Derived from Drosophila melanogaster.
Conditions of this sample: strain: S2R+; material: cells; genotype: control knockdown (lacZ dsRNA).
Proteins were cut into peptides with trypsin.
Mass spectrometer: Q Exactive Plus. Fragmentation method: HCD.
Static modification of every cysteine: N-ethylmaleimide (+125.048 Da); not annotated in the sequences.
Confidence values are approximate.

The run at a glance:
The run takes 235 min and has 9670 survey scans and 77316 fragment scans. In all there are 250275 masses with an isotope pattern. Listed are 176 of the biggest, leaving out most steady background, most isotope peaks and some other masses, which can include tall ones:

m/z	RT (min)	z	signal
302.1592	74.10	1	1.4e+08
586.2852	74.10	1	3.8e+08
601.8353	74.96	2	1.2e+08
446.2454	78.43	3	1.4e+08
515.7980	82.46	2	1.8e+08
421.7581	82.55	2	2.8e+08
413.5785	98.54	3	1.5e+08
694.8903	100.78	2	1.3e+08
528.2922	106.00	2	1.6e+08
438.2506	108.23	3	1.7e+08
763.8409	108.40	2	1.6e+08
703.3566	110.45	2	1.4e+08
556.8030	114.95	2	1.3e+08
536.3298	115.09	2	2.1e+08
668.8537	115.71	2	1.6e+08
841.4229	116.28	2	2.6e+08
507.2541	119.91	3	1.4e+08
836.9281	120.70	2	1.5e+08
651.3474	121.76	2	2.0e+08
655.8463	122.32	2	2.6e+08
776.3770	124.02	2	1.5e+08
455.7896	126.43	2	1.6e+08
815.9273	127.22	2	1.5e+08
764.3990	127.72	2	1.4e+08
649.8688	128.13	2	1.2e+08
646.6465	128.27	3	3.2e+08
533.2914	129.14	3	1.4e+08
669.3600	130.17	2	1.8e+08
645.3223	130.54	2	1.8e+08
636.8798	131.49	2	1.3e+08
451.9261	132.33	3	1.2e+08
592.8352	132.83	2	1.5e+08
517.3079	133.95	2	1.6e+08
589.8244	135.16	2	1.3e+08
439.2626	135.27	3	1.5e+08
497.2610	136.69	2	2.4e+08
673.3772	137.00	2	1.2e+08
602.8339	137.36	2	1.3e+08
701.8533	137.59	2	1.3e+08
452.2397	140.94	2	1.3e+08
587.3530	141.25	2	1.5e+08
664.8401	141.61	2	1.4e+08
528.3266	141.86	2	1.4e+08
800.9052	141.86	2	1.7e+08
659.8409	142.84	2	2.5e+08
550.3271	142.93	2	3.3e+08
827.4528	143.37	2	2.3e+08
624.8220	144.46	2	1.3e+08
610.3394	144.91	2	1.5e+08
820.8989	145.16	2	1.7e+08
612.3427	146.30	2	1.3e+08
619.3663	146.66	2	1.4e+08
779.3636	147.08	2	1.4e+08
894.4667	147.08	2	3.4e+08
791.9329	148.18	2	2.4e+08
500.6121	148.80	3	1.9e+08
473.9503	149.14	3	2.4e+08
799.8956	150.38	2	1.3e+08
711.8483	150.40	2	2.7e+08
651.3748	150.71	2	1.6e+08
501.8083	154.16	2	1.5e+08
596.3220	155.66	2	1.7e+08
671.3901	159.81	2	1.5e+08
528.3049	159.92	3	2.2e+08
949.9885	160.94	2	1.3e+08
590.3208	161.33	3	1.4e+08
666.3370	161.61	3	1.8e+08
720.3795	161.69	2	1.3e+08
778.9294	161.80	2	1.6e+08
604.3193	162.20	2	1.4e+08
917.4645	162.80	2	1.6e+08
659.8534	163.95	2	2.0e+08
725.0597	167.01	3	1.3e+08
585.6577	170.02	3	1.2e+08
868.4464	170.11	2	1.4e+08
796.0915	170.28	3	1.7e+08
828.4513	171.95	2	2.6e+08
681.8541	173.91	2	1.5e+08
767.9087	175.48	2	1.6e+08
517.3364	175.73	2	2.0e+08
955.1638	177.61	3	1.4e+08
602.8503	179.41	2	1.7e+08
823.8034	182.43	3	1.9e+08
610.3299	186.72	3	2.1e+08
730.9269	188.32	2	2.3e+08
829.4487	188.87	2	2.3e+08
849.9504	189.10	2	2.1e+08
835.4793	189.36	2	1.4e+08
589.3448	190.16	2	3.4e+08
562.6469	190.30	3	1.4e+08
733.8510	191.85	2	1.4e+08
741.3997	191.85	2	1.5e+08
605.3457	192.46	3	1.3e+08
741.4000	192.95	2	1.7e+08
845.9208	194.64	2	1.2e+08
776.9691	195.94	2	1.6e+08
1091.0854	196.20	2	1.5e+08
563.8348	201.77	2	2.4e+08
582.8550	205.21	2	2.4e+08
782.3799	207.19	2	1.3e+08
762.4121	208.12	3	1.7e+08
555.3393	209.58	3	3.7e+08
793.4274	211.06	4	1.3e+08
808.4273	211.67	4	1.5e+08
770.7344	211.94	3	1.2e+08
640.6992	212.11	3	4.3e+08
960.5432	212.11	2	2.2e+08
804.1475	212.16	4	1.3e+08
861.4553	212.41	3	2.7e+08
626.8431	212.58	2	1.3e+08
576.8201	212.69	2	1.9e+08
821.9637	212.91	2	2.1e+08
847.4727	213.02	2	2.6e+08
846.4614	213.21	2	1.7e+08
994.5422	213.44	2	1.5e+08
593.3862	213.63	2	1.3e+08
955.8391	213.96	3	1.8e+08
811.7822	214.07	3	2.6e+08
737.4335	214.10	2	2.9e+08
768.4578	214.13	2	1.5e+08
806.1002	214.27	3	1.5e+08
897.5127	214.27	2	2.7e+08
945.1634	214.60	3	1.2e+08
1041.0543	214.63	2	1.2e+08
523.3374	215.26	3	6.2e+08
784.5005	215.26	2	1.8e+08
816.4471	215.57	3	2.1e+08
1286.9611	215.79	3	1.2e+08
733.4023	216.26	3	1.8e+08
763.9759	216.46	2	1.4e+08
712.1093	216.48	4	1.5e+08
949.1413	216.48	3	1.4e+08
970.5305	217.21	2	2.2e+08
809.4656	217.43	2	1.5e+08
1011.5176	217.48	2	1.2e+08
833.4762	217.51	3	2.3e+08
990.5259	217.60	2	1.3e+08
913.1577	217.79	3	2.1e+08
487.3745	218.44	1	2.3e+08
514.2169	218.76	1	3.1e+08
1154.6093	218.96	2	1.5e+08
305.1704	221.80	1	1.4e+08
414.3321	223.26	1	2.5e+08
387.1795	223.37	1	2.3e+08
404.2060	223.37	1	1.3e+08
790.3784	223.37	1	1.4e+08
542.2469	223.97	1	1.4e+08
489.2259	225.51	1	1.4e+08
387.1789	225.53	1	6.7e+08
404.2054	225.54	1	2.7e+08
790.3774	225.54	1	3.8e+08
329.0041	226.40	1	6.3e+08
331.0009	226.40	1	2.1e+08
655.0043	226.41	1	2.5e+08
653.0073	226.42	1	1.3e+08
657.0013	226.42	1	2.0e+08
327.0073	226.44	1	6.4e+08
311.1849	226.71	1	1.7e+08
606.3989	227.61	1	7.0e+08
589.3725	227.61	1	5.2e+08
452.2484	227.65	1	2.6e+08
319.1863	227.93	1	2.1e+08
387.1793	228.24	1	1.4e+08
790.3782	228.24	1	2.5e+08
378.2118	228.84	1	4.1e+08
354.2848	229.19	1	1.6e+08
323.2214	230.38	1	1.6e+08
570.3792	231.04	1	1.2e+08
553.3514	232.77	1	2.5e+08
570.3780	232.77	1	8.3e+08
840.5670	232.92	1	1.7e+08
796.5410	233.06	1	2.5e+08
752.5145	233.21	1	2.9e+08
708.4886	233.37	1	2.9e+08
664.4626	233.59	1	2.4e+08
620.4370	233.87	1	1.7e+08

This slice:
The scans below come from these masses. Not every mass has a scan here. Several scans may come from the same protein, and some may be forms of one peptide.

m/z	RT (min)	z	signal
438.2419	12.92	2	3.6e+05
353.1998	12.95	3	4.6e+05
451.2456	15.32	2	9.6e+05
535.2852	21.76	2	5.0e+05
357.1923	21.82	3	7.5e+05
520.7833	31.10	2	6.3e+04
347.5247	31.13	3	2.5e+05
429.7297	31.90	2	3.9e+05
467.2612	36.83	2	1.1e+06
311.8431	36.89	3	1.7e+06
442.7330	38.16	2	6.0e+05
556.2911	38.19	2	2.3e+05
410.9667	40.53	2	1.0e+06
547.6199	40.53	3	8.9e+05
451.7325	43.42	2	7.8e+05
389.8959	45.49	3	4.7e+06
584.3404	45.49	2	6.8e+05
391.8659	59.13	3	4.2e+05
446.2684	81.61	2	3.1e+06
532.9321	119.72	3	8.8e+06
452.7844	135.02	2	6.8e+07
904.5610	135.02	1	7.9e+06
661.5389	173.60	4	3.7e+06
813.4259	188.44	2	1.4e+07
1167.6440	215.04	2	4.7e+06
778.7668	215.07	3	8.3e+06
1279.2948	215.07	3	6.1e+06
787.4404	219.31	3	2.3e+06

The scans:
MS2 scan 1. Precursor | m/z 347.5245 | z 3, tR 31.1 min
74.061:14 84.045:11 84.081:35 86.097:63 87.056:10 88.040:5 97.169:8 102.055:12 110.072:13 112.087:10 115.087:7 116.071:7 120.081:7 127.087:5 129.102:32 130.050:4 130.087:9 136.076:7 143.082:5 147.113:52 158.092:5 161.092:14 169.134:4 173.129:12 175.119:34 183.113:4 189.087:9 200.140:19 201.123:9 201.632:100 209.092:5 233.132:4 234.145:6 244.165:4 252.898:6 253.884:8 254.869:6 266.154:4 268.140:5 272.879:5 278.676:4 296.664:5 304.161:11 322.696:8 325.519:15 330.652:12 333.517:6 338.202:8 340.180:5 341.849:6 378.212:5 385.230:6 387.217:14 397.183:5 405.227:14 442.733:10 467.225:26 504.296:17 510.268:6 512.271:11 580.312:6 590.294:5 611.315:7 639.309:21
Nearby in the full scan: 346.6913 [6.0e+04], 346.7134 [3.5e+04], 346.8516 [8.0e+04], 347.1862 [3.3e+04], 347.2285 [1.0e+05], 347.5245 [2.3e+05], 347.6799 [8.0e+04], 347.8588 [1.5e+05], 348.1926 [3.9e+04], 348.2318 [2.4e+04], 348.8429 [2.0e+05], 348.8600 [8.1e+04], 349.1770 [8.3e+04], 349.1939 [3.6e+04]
Putative IDs:
#1 [Gln->pyro-Glu]-QRELEARR (confidence 0.99)
Annotation: 175.119 is y1, 201.632 is y3(2+), 266.154 is y4(2+), 322.696 is y5(2+), 387.217 is y6(2+), 268.140 is b2, 397.183 is b3, 510.268 is b4, 639.309 is b5, 158.092 is y1-17, 385.230 is y3-17, 378.212 is y6-18(2+), 84.045 is a1, 611.315 is a5, 341.849 is precursor-17(3+), 86.097 is Imm-L/I, 102.055 is Imm-E, 112.087 is Imm-R-17

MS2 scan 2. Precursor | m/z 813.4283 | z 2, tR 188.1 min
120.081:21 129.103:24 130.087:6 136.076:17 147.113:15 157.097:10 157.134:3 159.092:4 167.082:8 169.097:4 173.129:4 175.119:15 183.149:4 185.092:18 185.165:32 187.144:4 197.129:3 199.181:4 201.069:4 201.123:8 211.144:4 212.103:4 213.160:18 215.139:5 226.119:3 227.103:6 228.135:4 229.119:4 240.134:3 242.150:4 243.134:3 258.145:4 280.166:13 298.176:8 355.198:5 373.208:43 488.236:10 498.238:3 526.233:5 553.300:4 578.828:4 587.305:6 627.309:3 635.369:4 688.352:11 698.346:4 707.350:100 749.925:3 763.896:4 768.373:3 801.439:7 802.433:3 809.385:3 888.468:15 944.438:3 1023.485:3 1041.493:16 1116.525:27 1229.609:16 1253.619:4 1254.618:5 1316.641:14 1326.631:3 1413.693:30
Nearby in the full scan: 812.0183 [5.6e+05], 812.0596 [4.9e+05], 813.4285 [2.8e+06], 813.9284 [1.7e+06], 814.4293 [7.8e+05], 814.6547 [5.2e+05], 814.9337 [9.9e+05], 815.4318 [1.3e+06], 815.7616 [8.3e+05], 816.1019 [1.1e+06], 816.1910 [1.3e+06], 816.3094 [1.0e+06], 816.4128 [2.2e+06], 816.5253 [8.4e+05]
Putative IDs:
#1 VLPSLCSLTVDPEK (confidence 0.99)
Annotation: 147.113 is y1, 373.208 is y3, 488.236 is y4, 587.305 is y5, 688.352 is y6, 801.439 is y7, 888.468 is y8, 1116.525 is y9, 1229.609 is y10, 1316.641 is y11, 1413.693 is y12, 707.350 is y12(2+), 763.896 is y13(2+), 213.160 is b2, 129.103 is y1-18, 130.087 is y1-17, 258.145 is y2-18, 355.198 is y3-18, 698.346 is y12-18(2+), 185.165 is a2, 157.097 is int PS-28, 167.082 is int PS-18, 173.129 is int SL-28, 183.149 is int LP-28, 185.092 is int PS, 187.144 is int LT-28, 197.129 is int LT-18, 201.123 is int SL, 211.144 is int LP, 215.139 is int LT, 227.103 is int PE, 280.166 is int LPS-18, 298.176 is int LPS, 526.233 is int PSLC

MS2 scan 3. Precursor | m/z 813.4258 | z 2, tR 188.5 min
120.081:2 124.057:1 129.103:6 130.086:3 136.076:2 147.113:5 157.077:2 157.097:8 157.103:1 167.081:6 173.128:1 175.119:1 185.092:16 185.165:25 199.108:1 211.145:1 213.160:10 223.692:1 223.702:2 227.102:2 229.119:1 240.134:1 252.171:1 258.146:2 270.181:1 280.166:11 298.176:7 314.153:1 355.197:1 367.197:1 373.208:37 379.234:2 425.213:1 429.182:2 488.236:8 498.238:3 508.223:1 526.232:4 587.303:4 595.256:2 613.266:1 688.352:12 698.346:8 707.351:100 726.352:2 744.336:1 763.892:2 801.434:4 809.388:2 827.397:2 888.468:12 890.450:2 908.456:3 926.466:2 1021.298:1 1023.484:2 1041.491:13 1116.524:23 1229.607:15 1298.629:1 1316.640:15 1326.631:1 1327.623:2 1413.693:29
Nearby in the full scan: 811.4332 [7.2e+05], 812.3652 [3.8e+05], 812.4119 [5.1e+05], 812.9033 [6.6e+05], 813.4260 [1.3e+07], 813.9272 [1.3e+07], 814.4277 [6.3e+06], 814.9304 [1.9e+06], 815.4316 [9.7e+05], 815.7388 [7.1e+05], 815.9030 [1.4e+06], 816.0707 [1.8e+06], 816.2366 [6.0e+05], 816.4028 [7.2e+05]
The same precursor as scan 2 and at about the same time. The peaks in common include that scan's y7, y8, y9, y10, y11, y12, y12(2+) and y13(2+).
Putative IDs:
#1 VLPSLCSLTVDPEK (confidence 0.99)
Annotation: 147.113 is y1, 373.208 is y3, 488.236 is y4, 587.303 is y5, 688.352 is y6, 801.434 is y7, 888.468 is y8, 1116.524 is y9, 1229.607 is y10, 1316.640 is y11, 1413.693 is y12, 707.351 is y12(2+), 763.892 is y13(2+), 213.160 is b2, 129.103 is y1-18, 130.086 is y1-17, 258.146 is y2-18, 355.197 is y3-18, 1298.629 is y11-18, 698.346 is y12-18(2+), 379.234 is b4-18, 185.165 is a2, 157.097 is int PS-28, 167.081 is int PS-18, 185.092 is int PS, 199.108 is int PE-28, 211.145 is int LP, 227.102 is int PE, 280.166 is int LPS-18, 298.176 is int LPS, 429.182 is int SLC, 526.232 is int PSLC, 613.266 is int PSLCS, 726.352 is int PSLCSL

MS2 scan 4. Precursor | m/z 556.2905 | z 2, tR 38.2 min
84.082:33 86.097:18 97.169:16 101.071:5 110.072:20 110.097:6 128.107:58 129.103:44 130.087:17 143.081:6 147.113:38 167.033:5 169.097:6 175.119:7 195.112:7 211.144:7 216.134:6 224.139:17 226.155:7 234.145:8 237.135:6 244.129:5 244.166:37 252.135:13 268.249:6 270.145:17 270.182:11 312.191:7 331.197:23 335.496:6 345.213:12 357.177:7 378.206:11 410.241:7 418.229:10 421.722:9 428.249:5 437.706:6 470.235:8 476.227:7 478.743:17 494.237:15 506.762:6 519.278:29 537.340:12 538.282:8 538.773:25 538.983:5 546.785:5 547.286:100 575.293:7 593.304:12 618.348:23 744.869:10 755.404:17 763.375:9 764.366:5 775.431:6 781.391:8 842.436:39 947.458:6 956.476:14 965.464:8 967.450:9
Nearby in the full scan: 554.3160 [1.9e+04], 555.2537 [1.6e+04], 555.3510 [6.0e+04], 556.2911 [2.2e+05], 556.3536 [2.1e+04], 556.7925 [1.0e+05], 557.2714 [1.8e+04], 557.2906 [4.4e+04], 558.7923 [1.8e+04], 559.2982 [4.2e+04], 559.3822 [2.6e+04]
Putative IDs:
#1 [Acetyl]-LNSHVTSPSK (confidence 0.85)
Annotation: 147.113 is y1, 234.145 is y2, 331.197 is y3, 418.229 is y4, 519.278 is y5, 618.348 is y6, 755.404 is y7, 378.206 is y7(2+), 842.436 is y8, 421.722 is y8(2+), 956.476 is y9, 478.743 is y9(2+), 270.145 is b2, 357.177 is b3, 494.237 is b4, 593.304 is b5, 781.391 is b7, 965.464 is b9, 129.103 is y1-18, 130.087 is y1-17, 216.134 is y2-18, 470.235 is y9-17(2+), 252.135 is b2-18, 476.227 is b4-18, 575.293 is b5-18, 763.375 is b7-18, 947.458 is b9-18, 128.107 is a1, 547.286 is precursor-18(2+), 237.135 is int HV, 84.082 is Imm-K-17, 86.097 is Imm-L/I, 110.072 is Imm-H

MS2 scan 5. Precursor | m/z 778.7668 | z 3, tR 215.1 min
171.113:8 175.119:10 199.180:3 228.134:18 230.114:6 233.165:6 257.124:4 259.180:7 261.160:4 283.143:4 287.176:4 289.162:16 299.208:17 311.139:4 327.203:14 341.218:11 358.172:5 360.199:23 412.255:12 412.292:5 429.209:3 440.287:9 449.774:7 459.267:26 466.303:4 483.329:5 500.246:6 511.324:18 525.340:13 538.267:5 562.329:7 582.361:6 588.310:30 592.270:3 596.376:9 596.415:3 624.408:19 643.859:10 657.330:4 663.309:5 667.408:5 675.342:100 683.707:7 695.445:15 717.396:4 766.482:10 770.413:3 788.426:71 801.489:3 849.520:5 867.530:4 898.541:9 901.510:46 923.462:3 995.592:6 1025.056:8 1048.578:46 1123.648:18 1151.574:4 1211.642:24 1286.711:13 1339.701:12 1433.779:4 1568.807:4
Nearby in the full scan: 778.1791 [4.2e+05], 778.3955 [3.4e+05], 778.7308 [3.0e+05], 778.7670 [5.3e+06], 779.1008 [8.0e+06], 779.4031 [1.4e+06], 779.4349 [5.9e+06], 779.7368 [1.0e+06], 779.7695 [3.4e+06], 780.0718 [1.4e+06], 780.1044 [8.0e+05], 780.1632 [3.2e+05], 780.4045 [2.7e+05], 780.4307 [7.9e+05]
Putative IDs:
#1 VAGVLALAATQQYFLLSEVANR (confidence 0.99)
Annotation: 175.119 is y1, 289.162 is y2, 360.199 is y3, 459.267 is y4, 588.310 is y5, 675.342 is y6, 788.426 is y7, 901.510 is y8, 1048.578 is y9, 1211.642 is y10, 1339.701 is y11, 1568.807 is y13, 171.113 is b2, 228.134 is b3, 327.203 is b4, 440.287 is b5, 511.324 is b6, 624.408 is b7, 695.445 is b8, 766.482 is b9, 867.530 is b10, 995.592 is b11, 1123.648 is b12, 1286.711 is b13, 1433.779 is b14, 657.330 is y6-18, 770.413 is y7-18, 849.520 is b10-18, 299.208 is a4, 412.292 is a5, 483.329 is a6, 596.415 is a7, 230.114 is int TQ, 233.165 is int FL-28, 257.124 is int QQ, 261.160 is int FL, 283.143 is int YF-28, 311.139 is int YF, 341.218 is int AGVL, 358.172 is int TQQ, 429.209 is int ATQQ

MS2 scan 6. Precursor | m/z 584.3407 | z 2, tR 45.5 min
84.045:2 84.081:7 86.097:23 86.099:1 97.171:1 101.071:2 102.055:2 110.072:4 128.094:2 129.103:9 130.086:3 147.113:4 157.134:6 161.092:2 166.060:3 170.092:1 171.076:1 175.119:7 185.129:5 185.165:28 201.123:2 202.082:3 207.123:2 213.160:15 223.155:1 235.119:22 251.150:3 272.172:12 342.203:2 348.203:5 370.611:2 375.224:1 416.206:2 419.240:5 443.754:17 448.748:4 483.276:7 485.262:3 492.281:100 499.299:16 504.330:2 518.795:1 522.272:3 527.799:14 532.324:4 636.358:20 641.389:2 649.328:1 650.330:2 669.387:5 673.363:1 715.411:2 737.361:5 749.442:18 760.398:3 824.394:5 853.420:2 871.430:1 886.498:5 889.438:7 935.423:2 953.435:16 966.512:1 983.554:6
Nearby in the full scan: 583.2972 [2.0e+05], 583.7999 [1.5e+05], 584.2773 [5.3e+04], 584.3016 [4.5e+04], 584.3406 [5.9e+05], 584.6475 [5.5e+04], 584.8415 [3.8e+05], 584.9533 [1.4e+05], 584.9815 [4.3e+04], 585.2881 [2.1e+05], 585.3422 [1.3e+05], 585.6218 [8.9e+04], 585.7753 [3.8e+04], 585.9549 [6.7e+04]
Putative IDs:
#1 IAPHLHPQVR (confidence 0.99)
Annotation: 175.119 is y1, 499.299 is y4, 636.358 is y5, 749.442 is y6, 375.224 is y6(2+), 886.498 is y7, 443.754 is y7(2+), 983.554 is y8, 492.281 is y8(2+), 527.799 is y9(2+), 185.129 is b2, 419.240 is b4, 532.324 is b5, 669.387 is b6, 157.134 is a2, 504.330 is a5, 641.389 is a6, 207.123 is int PH-28, 223.155 is int HL-28, 235.119 is int PH, 251.150 is int HL, 348.203 is int PHL, 485.262 is int PHLH, 84.045 is Imm-Q-17, 86.097 is Imm-L/I, 101.071 is Imm-Q, 110.072 is Imm-H

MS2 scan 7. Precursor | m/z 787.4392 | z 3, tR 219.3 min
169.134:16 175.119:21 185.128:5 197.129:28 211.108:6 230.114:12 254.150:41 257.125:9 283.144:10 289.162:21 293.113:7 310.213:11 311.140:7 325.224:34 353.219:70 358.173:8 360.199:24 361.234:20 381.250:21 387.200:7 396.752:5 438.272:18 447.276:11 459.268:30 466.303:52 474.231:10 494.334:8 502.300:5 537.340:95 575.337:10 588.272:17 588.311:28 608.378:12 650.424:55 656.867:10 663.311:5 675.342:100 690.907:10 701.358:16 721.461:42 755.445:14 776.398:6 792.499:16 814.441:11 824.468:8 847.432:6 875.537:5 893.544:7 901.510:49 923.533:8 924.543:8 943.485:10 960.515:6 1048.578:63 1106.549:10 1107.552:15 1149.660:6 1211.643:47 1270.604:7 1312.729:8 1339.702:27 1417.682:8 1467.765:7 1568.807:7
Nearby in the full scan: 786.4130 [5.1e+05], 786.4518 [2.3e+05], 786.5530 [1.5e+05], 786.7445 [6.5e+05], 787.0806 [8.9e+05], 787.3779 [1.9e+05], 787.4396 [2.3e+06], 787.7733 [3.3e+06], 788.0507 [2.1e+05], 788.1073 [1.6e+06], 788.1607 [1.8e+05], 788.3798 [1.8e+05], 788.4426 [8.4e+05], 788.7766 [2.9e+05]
Against scan 5, this peptide measures about 26.02 Da heavier. Shared peaks include that scan's y4, y5, y6, y8, y9, y10, y11 and y13. Moved by the same mass: that scan's b2 to 197.129, b3 to 254.150, b4 to 353.219, b5 to 466.303, b6 to 537.340.
Putative IDs:
#1 [Delta:H(2)C(2)]-VAGVLALAATQQYFLLSEVANR (confidence 0.90)
Annotation: 175.119 is y1, 289.162 is y2, 360.199 is y3, 459.268 is y4, 588.311 is y5, 675.342 is y6, 901.510 is y8, 1048.578 is y9, 1211.643 is y10, 1339.702 is y11, 1467.765 is y12, 1568.807 is y13, 197.129 is b2, 254.150 is b3, 353.219 is b4, 466.303 is b5, 537.340 is b6, 650.424 is b7, 721.461 is b8, 792.499 is b9, 893.544 is b10, 1149.660 is b12, 1312.729 is b13, 776.398 is y13-17(2+), 847.432 is y15-17(2+), 875.537 is b10-18, 169.134 is a2, 325.224 is a4, 185.128 is int LA, 230.114 is int TQ, 257.125 is int QQ, 283.144 is int YF-28, 311.140 is int YF, 358.173 is int TQQ

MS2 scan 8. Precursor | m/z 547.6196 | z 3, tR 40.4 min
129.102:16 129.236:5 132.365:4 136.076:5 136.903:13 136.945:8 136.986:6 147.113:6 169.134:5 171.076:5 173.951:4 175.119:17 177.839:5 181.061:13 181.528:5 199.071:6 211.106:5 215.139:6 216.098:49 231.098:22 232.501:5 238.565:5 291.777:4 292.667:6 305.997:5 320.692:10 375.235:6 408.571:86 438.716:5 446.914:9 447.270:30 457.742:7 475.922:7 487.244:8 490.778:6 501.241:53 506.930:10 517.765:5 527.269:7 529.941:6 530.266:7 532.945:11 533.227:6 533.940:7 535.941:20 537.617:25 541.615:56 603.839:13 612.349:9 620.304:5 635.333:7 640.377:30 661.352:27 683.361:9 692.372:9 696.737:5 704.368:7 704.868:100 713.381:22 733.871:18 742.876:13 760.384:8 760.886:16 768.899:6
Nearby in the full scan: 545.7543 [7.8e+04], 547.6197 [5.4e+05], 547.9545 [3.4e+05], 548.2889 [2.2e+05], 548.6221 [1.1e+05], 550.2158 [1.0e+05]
Putative IDs:
#1 SQSDSSRPRPPLTGR (confidence 0.70)
Annotation: 175.119 is y1, 640.377 is y6, 320.692 is y6(2+), 447.270 is y8(2+), 612.349 is y11(2+), 446.914 is y12(3+), 713.381 is y13(2+), 475.922 is y13(3+), 216.098 is b2, 501.241 is b9(2+), 733.871 is b14(2+), 603.839 is y11-17(2+), 661.352 is y12-17(2+), 704.868 is y13-17(2+), 768.899 is y14-17(2+), 199.071 is b2-17, 541.615 is precursor-18(3+), 215.139 is int LT

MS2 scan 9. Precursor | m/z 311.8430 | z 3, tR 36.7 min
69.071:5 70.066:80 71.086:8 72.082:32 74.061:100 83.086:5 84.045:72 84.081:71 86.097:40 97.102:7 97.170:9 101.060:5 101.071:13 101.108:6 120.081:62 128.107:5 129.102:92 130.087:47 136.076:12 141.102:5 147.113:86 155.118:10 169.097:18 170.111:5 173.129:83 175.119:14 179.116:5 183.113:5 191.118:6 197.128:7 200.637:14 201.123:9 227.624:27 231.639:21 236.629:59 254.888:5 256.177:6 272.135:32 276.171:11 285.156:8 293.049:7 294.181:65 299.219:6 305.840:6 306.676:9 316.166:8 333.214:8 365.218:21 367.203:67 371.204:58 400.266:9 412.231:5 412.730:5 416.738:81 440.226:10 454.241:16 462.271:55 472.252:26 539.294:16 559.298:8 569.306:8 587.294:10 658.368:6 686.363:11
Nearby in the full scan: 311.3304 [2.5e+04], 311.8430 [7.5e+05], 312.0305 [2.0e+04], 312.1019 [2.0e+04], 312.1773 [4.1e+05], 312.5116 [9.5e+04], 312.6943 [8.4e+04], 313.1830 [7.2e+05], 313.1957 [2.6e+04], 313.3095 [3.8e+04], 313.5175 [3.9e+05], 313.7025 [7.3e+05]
Putative IDs:
#1 TVRDPAFK (confidence 0.99)
Annotation: 147.113 is y1, 74.061 is y1(2+), 294.181 is y2, 365.218 is y3, 183.113 is y3(2+), 462.271 is y4, 231.639 is y4(2+), 367.203 is y6(2+), 416.738 is y7(2+), 201.123 is b2, 179.116 is b3(2+), 472.252 is b4, 236.629 is b4(2+), 569.306 is b5, 285.156 is b5(2+), 129.102 is y1-18, 130.087 is y1-17, 276.171 is y2-18, 170.111 is b3-18(2+), 454.241 is b4-18, 227.624 is b4-18(2+), 173.129 is a2, 305.840 is precursor-18(3+), 141.102 is int PA-28, 169.097 is int PA, 256.177 is int VR, 272.135 is int RD, 316.166 is int PAF, 371.204 is int VRD, 440.226 is int RDPA, 70.066 is Imm-P, 72.082 is Imm-V, 84.081 is Imm-K-17, 101.108 is Imm-K, 120.081 is Imm-F

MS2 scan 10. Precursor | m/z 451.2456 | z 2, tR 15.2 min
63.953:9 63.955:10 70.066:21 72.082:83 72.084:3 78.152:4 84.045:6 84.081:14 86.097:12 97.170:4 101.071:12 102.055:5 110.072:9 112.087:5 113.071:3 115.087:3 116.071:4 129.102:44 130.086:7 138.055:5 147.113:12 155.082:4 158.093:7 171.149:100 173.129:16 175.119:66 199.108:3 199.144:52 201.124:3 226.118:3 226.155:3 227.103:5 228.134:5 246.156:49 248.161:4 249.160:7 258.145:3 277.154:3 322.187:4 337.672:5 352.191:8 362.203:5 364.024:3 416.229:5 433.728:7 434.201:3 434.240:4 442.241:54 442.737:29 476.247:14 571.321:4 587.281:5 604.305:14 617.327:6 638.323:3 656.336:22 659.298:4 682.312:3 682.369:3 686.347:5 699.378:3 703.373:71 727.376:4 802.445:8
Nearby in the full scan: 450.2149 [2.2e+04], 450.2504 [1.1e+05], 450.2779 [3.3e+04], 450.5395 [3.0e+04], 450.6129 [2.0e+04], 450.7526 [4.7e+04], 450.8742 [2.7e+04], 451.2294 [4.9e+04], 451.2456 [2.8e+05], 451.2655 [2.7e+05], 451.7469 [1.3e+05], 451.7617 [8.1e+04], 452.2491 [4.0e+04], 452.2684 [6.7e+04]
Putative IDs:
#1 QRELEAR (confidence 0.80)
Annotation: 175.119 is y1, 246.156 is y2, 617.327 is y5, 656.336 is b5, 727.376 is b6, 158.093 is y1-17, 638.323 is b5-18, 101.071 is a1, 699.378 is a6, 442.241 is precursor-18(2+), 442.737 is precursor-17(2+), 84.045 is Imm-E-18, 86.097 is Imm-L/I, 102.055 is Imm-E, 112.087 is Imm-R-17
Likely co-fragmented peptide: VVVQNSQK, 2+, precursor 451.26. Ions: 147.113 is y1, 199.144 is b2, 362.203 is y3, 476.247 is y4, 604.305 is y5, 703.373 is y6, 802.445 is y7

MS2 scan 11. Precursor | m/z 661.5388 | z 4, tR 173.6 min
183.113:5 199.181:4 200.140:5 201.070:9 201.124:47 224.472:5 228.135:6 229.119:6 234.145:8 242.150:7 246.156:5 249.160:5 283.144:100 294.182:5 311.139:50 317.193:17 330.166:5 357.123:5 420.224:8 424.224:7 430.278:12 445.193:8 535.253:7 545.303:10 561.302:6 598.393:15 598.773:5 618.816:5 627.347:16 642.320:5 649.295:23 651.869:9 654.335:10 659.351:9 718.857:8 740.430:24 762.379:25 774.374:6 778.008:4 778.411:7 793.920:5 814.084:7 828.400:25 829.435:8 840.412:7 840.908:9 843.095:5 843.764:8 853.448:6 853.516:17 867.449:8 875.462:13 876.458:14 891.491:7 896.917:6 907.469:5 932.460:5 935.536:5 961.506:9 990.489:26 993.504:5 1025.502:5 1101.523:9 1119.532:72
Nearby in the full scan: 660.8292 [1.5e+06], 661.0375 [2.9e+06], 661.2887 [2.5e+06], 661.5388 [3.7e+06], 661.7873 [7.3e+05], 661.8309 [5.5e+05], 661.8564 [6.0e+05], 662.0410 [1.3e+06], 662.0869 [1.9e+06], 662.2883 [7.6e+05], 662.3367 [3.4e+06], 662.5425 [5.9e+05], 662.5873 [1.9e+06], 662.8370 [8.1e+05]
Putative IDs: unknown
A peptide near this m/z would explain some peaks: LRDIEILCQEADDAEAHPIIQK, 4+, precursor 662.09. Ions: 598.393 is y5, 627.347 is b5, 740.430 is b6, 853.516 is b7, 935.536 is y8

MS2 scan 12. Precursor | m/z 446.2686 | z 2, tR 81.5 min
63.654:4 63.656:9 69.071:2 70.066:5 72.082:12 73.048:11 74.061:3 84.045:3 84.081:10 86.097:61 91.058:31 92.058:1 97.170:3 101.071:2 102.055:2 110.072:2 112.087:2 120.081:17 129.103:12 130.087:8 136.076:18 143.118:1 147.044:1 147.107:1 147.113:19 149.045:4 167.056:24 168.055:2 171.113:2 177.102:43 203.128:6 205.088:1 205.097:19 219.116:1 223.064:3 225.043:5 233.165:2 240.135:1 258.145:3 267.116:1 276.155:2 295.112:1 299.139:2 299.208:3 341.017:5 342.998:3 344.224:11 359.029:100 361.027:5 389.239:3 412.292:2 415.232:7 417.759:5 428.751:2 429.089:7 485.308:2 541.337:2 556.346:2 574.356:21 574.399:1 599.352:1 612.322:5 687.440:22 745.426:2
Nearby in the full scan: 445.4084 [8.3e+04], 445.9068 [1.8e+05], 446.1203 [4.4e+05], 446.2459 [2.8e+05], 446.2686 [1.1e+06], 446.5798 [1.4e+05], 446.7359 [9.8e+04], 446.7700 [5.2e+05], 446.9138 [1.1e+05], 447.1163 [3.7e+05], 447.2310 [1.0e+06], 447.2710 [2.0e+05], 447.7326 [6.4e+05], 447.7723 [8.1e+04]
Putative IDs:
#1 GFLGKLEK (confidence 0.90)
Annotation: 147.113 is y1, 276.155 is y2, 389.239 is y3, 574.356 is y5, 687.440 is y6, 344.224 is y6(2+), 417.759 is y7(2+), 205.097 is b2, 745.426 is b7, 129.103 is y1-18, 130.087 is y1-17, 258.145 is y2-18, 556.346 is y5-18, 599.352 is b6-17, 177.102 is a2, 143.118 is int LG-28, 171.113 is int LG, 299.208 is int LGK, 412.292 is int LGKL, 84.045 is Imm-E-18, 84.081 is Imm-K-17, 86.097 is Imm-L/I, 102.055 is Imm-E, 120.081 is Imm-F

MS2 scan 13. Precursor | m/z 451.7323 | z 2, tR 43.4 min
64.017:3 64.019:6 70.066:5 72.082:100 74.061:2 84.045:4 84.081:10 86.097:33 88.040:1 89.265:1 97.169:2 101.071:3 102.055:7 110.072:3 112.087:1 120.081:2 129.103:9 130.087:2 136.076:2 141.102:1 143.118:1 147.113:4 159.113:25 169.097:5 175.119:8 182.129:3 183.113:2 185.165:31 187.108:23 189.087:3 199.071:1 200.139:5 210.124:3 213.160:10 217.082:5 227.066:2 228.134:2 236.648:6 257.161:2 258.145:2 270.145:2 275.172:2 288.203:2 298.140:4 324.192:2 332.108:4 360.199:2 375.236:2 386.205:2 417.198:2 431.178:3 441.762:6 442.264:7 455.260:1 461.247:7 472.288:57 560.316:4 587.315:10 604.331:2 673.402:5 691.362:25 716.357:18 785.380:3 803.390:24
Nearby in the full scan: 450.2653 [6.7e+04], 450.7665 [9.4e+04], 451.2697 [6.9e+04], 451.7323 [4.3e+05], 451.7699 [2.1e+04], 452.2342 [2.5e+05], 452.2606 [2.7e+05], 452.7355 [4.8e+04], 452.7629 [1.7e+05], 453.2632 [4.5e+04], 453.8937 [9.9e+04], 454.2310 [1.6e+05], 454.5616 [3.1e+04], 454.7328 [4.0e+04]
Putative IDs:
#1 VSEDPSLR (confidence 0.99)
Annotation: 175.119 is y1, 288.203 is y2, 375.236 is y3, 472.288 is y4, 236.648 is y4(2+), 587.315 is y5, 716.357 is y6, 803.390 is y7, 187.108 is b2, 431.178 is b4, 455.260 is y4-17, 228.134 is y4-17(2+), 785.380 is y7-18, 169.097 is b2-18, 298.140 is b3-18, 159.113 is a2, 189.087 is int SE-28, 199.071 is int SE-18, 217.082 is int SE, 332.108 is int SED, 70.066 is Imm-P, 72.082 is Imm-V, 84.045 is Imm-E-18, 86.097 is Imm-L/I, 88.040 is Imm-D, 102.055 is Imm-E, 112.087 is Imm-R-17

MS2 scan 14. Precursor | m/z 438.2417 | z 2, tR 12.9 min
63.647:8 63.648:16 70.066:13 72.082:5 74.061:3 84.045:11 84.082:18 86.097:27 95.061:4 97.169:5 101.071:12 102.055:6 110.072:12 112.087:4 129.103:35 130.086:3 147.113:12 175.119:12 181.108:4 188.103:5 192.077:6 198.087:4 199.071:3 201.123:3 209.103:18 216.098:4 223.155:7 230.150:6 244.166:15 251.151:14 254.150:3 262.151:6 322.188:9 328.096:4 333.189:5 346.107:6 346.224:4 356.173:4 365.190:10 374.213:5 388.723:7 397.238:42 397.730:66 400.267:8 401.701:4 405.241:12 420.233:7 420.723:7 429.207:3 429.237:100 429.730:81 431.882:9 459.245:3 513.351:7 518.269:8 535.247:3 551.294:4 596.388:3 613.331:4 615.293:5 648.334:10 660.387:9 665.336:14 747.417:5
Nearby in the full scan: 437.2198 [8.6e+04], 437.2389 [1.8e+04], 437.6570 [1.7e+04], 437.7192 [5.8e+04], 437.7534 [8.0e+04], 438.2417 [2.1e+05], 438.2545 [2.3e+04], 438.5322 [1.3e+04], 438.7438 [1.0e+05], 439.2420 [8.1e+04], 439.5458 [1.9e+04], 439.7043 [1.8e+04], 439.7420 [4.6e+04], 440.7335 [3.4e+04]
Putative IDs:
#1 QSM[Oxidation]LRPK (confidence 0.99)
Annotation: 147.113 is y1, 244.166 is y2, 400.267 is y3, 513.351 is y4, 660.387 is y5, 747.417 is y6, 374.213 is y6(2+), 216.098 is b2, 365.190 is b6(2+), 129.103 is y1-18, 130.086 is y1-17, 596.388 is y5-64, 322.188 is y5-17(2+), 198.087 is b2-18, 199.071 is b2-17, 346.107 is b3-17, 615.293 is b5-17, 101.071 is a1, 188.103 is a2, 429.237 is precursor-18(2+), 429.730 is precursor-17(2+), 70.066 is Imm-P, 84.045 is Imm-Q-17, 84.082 is Imm-K-17, 86.097 is Imm-L/I, 112.087 is Imm-R-17

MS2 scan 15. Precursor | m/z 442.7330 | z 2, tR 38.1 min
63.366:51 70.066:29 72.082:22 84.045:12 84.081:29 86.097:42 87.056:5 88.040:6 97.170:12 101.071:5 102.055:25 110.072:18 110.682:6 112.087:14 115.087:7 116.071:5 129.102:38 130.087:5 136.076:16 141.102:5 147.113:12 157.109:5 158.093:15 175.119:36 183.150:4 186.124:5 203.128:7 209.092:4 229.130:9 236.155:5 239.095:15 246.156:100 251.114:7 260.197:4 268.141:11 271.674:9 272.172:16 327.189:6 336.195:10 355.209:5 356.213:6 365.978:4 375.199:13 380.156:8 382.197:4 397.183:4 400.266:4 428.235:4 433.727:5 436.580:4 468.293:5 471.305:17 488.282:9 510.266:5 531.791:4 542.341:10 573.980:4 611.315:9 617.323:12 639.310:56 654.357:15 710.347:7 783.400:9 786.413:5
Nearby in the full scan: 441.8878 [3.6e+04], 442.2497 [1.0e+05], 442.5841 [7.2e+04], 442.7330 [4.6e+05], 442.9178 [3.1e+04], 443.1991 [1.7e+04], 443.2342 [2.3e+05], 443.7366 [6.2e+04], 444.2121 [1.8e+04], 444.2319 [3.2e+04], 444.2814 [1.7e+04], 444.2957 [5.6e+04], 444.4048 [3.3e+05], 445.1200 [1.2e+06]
Relative to scan 1, this peptide measures about 156.10 Da lighter. Recurring here: scan 1's b2, b3, b4, b5 and y1.
Putative IDs:
#1 [Gln->pyro-Glu]-QRELEAR (confidence 0.99)
Annotation: 175.119 is y1, 246.156 is y2, 375.199 is y3, 488.282 is y4, 617.323 is y5, 268.141 is b2, 397.183 is b3, 510.266 is b4, 639.310 is b5, 710.347 is b6, 157.109 is y1-18, 158.093 is y1-17, 229.130 is y2-17, 251.114 is b2-17, 380.156 is b3-17, 84.045 is a1, 611.315 is a5, 433.727 is precursor-18(2+), 86.097 is Imm-L/I, 101.071 is Imm-Q, 102.055 is Imm-E, 112.087 is Imm-R-17

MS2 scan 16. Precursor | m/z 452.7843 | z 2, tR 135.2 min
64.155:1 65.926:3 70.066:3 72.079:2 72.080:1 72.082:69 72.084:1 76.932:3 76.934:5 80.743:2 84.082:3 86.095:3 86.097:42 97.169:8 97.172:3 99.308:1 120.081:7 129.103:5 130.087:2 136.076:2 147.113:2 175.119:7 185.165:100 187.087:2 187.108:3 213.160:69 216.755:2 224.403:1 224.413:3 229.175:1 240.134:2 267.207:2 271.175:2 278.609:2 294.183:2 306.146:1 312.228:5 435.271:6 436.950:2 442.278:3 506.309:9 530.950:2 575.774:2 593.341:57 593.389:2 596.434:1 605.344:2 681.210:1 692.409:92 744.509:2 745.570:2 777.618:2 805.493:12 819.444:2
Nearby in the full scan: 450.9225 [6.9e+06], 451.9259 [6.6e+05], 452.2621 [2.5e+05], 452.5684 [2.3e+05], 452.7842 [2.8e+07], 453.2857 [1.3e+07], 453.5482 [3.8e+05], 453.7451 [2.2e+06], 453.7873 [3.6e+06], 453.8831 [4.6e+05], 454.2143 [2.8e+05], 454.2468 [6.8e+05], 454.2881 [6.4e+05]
Putative IDs:
#1 VLVSAFIR (confidence 0.99)
Annotation: 175.119 is y1, 435.271 is y3, 506.309 is y4, 593.341 is y5, 692.409 is y6, 805.493 is y7, 213.160 is b2, 312.228 is b3, 271.175 is y2-17, 72.080 is a1, 185.165 is a2, 187.108 is int VS, 306.146 is int SAF, 72.082 is Imm-V, 86.097 is Imm-L/I, 120.081 is Imm-F

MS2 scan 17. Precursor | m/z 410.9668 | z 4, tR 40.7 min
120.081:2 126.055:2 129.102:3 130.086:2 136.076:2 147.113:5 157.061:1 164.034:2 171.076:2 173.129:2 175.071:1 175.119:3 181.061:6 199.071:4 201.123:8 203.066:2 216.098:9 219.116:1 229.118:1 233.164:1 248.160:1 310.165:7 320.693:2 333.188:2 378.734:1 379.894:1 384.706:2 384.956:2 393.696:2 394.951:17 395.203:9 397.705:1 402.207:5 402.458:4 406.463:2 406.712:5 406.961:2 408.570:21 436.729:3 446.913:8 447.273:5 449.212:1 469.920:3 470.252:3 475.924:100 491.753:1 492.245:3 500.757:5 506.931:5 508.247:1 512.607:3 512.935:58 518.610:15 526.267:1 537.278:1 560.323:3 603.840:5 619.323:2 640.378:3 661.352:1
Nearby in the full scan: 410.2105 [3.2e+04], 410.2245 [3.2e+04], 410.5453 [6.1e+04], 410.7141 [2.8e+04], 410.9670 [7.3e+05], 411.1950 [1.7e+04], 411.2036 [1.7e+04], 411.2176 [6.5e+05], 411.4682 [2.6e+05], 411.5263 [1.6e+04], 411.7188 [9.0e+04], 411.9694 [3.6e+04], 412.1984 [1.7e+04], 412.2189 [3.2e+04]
Putative IDs:
#1 SQSDSSRPRPPLTGR (confidence 0.85)
Annotation: 175.119 is y1, 333.188 is y3, 640.378 is y6, 320.693 is y6(2+), 447.273 is y8(2+), 408.570 is y11(3+), 446.913 is y12(3+), 475.924 is y13(3+), 518.610 is y14(3+), 216.098 is b2, 560.323 is y10-17(2+), 603.840 is y11-17(2+), 661.352 is y12-17(2+), 199.071 is b2-17, 406.463 is precursor-18(4+), 406.712 is precursor-17(4+), 157.061 is int SS-18, 175.071 is int SS, 203.066 is int SD, 406.961 is precursor-17(4+) iso1

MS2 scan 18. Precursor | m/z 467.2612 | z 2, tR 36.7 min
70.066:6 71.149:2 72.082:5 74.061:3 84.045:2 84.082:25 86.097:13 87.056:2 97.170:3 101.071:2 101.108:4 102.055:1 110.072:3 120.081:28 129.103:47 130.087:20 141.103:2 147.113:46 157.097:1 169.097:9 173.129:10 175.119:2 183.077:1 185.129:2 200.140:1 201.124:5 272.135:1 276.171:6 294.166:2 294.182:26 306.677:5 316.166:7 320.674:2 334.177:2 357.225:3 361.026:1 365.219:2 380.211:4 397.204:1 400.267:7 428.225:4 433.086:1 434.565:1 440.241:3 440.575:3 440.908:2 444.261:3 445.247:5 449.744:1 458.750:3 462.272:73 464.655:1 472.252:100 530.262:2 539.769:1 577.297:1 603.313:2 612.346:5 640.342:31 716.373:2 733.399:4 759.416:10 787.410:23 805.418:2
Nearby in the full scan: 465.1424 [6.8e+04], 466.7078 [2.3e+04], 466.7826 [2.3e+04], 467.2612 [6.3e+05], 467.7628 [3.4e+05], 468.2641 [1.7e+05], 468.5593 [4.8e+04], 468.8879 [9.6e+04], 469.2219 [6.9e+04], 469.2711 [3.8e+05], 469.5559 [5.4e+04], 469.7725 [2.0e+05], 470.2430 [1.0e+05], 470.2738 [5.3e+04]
The same neutral mass as scan 9, in a different charge state and at about the same time. Shared peaks include that scan's b2, b4, y1, y2, y3 and y4.
Putative IDs:
#1 TVRDPAFK (confidence 0.99)
Annotation: 147.113 is y1, 294.182 is y2, 365.219 is y3, 462.272 is y4, 577.297 is y5, 733.399 is y6, 201.124 is b2, 357.225 is b3, 472.252 is b4, 640.342 is b6, 320.674 is b6(2+), 787.410 is b7, 129.103 is y1-18, 130.087 is y1-17, 276.171 is y2-18, 444.261 is y4-18, 445.247 is y4-17, 716.373 is y6-17, 74.061 is a1, 173.129 is a2, 612.346 is a6, 759.416 is a7, 458.750 is precursor-17(2+), 141.103 is int PA-28, 169.097 is int PA, 272.135 is int RD, 316.166 is int PAF, 70.066 is Imm-P, 72.082 is Imm-V, 84.082 is Imm-K-17, 101.108 is Imm-K, 120.081 is Imm-F

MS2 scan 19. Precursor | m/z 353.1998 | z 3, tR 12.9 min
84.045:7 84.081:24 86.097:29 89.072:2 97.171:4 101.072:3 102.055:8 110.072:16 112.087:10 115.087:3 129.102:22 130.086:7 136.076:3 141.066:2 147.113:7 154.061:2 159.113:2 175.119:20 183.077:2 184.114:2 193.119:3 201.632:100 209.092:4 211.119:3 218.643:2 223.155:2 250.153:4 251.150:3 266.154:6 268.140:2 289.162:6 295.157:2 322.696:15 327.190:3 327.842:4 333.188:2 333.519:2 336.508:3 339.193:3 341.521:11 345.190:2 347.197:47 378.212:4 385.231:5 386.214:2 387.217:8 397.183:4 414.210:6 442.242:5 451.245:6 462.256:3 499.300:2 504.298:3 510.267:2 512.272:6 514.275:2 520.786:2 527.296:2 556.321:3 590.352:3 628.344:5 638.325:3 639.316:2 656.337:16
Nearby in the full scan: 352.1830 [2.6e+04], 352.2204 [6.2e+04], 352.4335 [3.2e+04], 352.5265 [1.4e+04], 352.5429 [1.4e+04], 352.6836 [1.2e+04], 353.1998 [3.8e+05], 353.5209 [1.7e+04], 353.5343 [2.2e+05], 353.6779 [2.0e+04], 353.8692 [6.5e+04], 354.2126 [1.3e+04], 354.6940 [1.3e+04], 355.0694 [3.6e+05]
Compared with scan 1, this peptide measures about 17.03 Da heavier. Recurring here: scan 1's y1, y3(2+), y4(2+), y5(2+) and y6(2+). Shifted by that mass: scan 1's b3 to 414.210, b4 to 527.296, b5 to 656.337.
Putative IDs:
#1 QRELEARR (confidence 0.99)
Annotation: 175.119 is y1, 201.632 is y3(2+), 266.154 is y4(2+), 322.696 is y5(2+), 387.217 is y6(2+), 414.210 is b3, 527.296 is b4, 656.337 is b5, 442.242 is b7(2+), 385.231 is y3-17, 193.119 is y3-17(2+), 514.275 is y4-17, 378.212 is y6-18(2+), 268.140 is b2-17, 397.183 is b3-17, 510.267 is b4-17, 638.325 is b5-18, 639.316 is b5-17, 101.072 is a1, 386.214 is a3, 499.300 is a4, 628.344 is a5, 347.197 is precursor-18(3+), 84.045 is Imm-E-18, 86.097 is Imm-L/I, 102.055 is Imm-E, 112.087 is Imm-R-17

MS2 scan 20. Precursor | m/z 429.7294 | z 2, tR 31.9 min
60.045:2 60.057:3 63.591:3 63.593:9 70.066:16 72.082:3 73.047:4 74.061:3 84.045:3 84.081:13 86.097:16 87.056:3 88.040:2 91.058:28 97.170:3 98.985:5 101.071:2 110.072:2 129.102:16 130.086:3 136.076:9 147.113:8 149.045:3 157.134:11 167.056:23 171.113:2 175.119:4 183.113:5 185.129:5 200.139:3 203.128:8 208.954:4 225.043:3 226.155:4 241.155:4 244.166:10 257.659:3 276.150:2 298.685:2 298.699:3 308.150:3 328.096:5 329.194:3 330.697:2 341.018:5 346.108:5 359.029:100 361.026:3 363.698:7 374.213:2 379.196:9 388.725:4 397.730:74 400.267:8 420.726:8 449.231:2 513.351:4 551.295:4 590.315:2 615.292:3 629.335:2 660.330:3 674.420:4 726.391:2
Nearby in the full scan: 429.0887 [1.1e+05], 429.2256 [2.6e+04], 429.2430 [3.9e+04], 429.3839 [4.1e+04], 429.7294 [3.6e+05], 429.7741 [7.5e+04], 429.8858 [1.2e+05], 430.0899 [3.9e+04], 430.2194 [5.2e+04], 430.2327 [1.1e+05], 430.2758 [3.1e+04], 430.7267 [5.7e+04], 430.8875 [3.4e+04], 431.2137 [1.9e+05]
Compared with scan 14, the neutral mass is about 17.02 Da lighter. Shared peaks include that scan's y1, y2, y3, y4 and y6(2+).
Putative IDs:
#1 [Gln->pyro-Glu]-QSM[Oxidation]LRPK (confidence 0.99)
Annotation: 147.113 is y1, 244.166 is y2, 400.267 is y3, 513.351 is y4, 330.697 is y5(2+), 374.213 is y6(2+), 346.108 is b3, 615.292 is b5, 308.150 is b5(2+), 129.102 is y1-18, 130.086 is y1-17, 226.155 is y2-18, 298.699 is y5-64(2+), 328.096 is b3-18, 551.295 is b5-64, 84.045 is a1, 397.730 is precursor-64(2+), 420.726 is precursor-18(2+), 60.045 is Imm-S, 70.066 is Imm-P, 84.081 is Imm-K-17, 86.097 is Imm-L/I, 101.071 is Imm-Q

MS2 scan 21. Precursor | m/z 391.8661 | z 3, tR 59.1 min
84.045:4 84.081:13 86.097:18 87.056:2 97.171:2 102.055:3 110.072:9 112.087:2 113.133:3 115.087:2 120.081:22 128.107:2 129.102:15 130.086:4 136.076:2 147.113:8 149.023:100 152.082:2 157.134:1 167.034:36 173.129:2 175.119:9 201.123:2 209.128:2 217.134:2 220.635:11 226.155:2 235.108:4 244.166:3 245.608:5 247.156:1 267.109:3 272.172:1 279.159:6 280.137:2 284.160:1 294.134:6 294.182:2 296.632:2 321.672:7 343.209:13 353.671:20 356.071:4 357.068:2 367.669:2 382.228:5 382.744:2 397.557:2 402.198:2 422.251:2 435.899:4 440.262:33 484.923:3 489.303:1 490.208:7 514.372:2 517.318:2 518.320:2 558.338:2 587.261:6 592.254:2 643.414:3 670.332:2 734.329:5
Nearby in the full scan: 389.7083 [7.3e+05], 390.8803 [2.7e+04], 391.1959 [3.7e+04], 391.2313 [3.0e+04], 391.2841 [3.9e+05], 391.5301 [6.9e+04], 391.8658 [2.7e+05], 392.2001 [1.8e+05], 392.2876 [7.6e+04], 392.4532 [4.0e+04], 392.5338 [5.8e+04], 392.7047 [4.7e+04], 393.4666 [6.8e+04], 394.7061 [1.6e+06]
Putative IDs:
#1 AM[Oxidation]RDPFPPAR (confidence 0.99)
Annotation: 175.119 is y1, 343.209 is y3, 440.262 is y4, 220.635 is y4(2+), 490.208 is b4, 245.608 is b4(2+), 587.261 is b5, 294.134 is b5(2+), 734.329 is b6, 367.669 is b6(2+), 422.251 is y4-18, 670.332 is b6-64, 112.087 is Imm-R-17, 120.081 is Imm-F

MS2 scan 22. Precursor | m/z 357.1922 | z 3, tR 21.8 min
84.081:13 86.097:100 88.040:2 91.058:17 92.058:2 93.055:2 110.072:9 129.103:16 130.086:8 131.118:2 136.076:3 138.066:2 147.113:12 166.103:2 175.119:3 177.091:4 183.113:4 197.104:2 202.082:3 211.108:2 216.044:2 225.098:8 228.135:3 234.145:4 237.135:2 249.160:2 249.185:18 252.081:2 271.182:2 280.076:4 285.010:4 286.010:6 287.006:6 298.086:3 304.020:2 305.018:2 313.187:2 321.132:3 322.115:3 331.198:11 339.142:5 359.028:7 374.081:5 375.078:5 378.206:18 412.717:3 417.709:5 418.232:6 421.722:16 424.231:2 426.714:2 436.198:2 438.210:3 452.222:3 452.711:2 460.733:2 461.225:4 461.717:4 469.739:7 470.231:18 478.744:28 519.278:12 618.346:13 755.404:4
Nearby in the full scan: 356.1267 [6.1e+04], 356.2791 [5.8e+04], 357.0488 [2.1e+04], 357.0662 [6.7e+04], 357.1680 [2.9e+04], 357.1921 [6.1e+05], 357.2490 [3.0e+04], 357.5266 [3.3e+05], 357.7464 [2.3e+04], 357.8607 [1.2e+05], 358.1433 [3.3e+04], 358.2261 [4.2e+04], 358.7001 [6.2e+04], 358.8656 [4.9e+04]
Against scan 4, the neutral mass is about 42.01 Da lighter. Recurring here: that scan's y3, y4, y5, y6, y7, y7(2+), y8(2+) and y9(2+). Shifted by that mass: that scan's b2 to 228.135, b4 to 452.222.
Putative IDs:
#1 LNSHVTSPSK (confidence 0.99)
Annotation: 147.113 is y1, 234.145 is y2, 331.198 is y3, 166.103 is y3(2+), 418.232 is y4, 519.278 is y5, 618.346 is y6, 755.404 is y7, 378.206 is y7(2+), 421.722 is y8(2+), 478.744 is y9(2+), 228.135 is b2, 452.222 is b4, 129.103 is y1-18, 130.086 is y1-17, 313.187 is y3-18, 412.717 is y8-18(2+), 469.739 is y9-18(2+), 470.231 is y9-17(2+), 211.108 is b2-17, 424.231 is a4, 197.104 is int SH-28, 202.082 is int NS, 225.098 is int SH, 237.135 is int HV, 321.132 is int NSH-18, 339.142 is int NSH, 438.210 is int NSHV, 84.081 is Imm-K-17, 86.097 is Imm-L/I, 110.072 is Imm-H

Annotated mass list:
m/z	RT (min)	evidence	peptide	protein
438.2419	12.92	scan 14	QSM[Oxidation]LRPK	yata
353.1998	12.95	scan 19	QRELEARR	yata
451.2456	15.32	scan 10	QRELEAR (uncertain)	yata, if the peptide is right
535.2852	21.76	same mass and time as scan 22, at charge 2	LNSHVTSPSK	yata
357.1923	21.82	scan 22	LNSHVTSPSK	yata
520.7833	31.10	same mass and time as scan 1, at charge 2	[Gln->pyro-Glu]-QRELEARR	yata
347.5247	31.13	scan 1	[Gln->pyro-Glu]-QRELEARR	yata
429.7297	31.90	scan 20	[Gln->pyro-Glu]-QSM[Oxidation]LRPK	yata
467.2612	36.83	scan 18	TVRDPAFK	yata
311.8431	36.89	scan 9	TVRDPAFK	yata
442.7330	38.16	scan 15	[Gln->pyro-Glu]-QRELEAR	yata
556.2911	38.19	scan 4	[Acetyl]-LNSHVTSPSK	yata
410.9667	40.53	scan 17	SQSDSSRPRPPLTGR	yata
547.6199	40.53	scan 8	SQSDSSRPRPPLTGR (uncertain)	yata, if the peptide is right
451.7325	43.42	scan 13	VSEDPSLR	yata
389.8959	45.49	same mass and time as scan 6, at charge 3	IAPHLHPQVR	yata
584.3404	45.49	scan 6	IAPHLHPQVR	yata
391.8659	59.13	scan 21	AM[Oxidation]RDPFPPAR	yata
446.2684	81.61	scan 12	GFLGKLEK	yata
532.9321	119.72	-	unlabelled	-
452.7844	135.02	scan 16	VLVSAFIR	yata
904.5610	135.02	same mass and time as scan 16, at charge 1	VLVSAFIR	yata
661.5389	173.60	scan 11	unlabelled	-
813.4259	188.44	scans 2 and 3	VLPSLCSLTVDPEK	yata
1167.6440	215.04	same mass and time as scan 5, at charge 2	VAGVLALAATQQYFLLSEVANR	yata
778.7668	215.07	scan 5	VAGVLALAATQQYFLLSEVANR	yata
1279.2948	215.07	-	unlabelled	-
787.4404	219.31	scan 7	[Delta:H(2)C(2)]-VAGVLALAATQQYFLLSEVANR	yata

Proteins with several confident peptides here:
- Scans 1, 2, 3, 4, 5, 6, 7, 9, 12, 13, 14, 15, 16, 17, 18, 19, 20, 21 and 22: 13 peptides of N-terminal kinase-like protein (yata, Q9VAH7). These scans cover residues 455-464, 467-528, 532-547, 583-597, 759-775 and 851-858 of its 873 residues. Scans 8 and 10 may belong here too.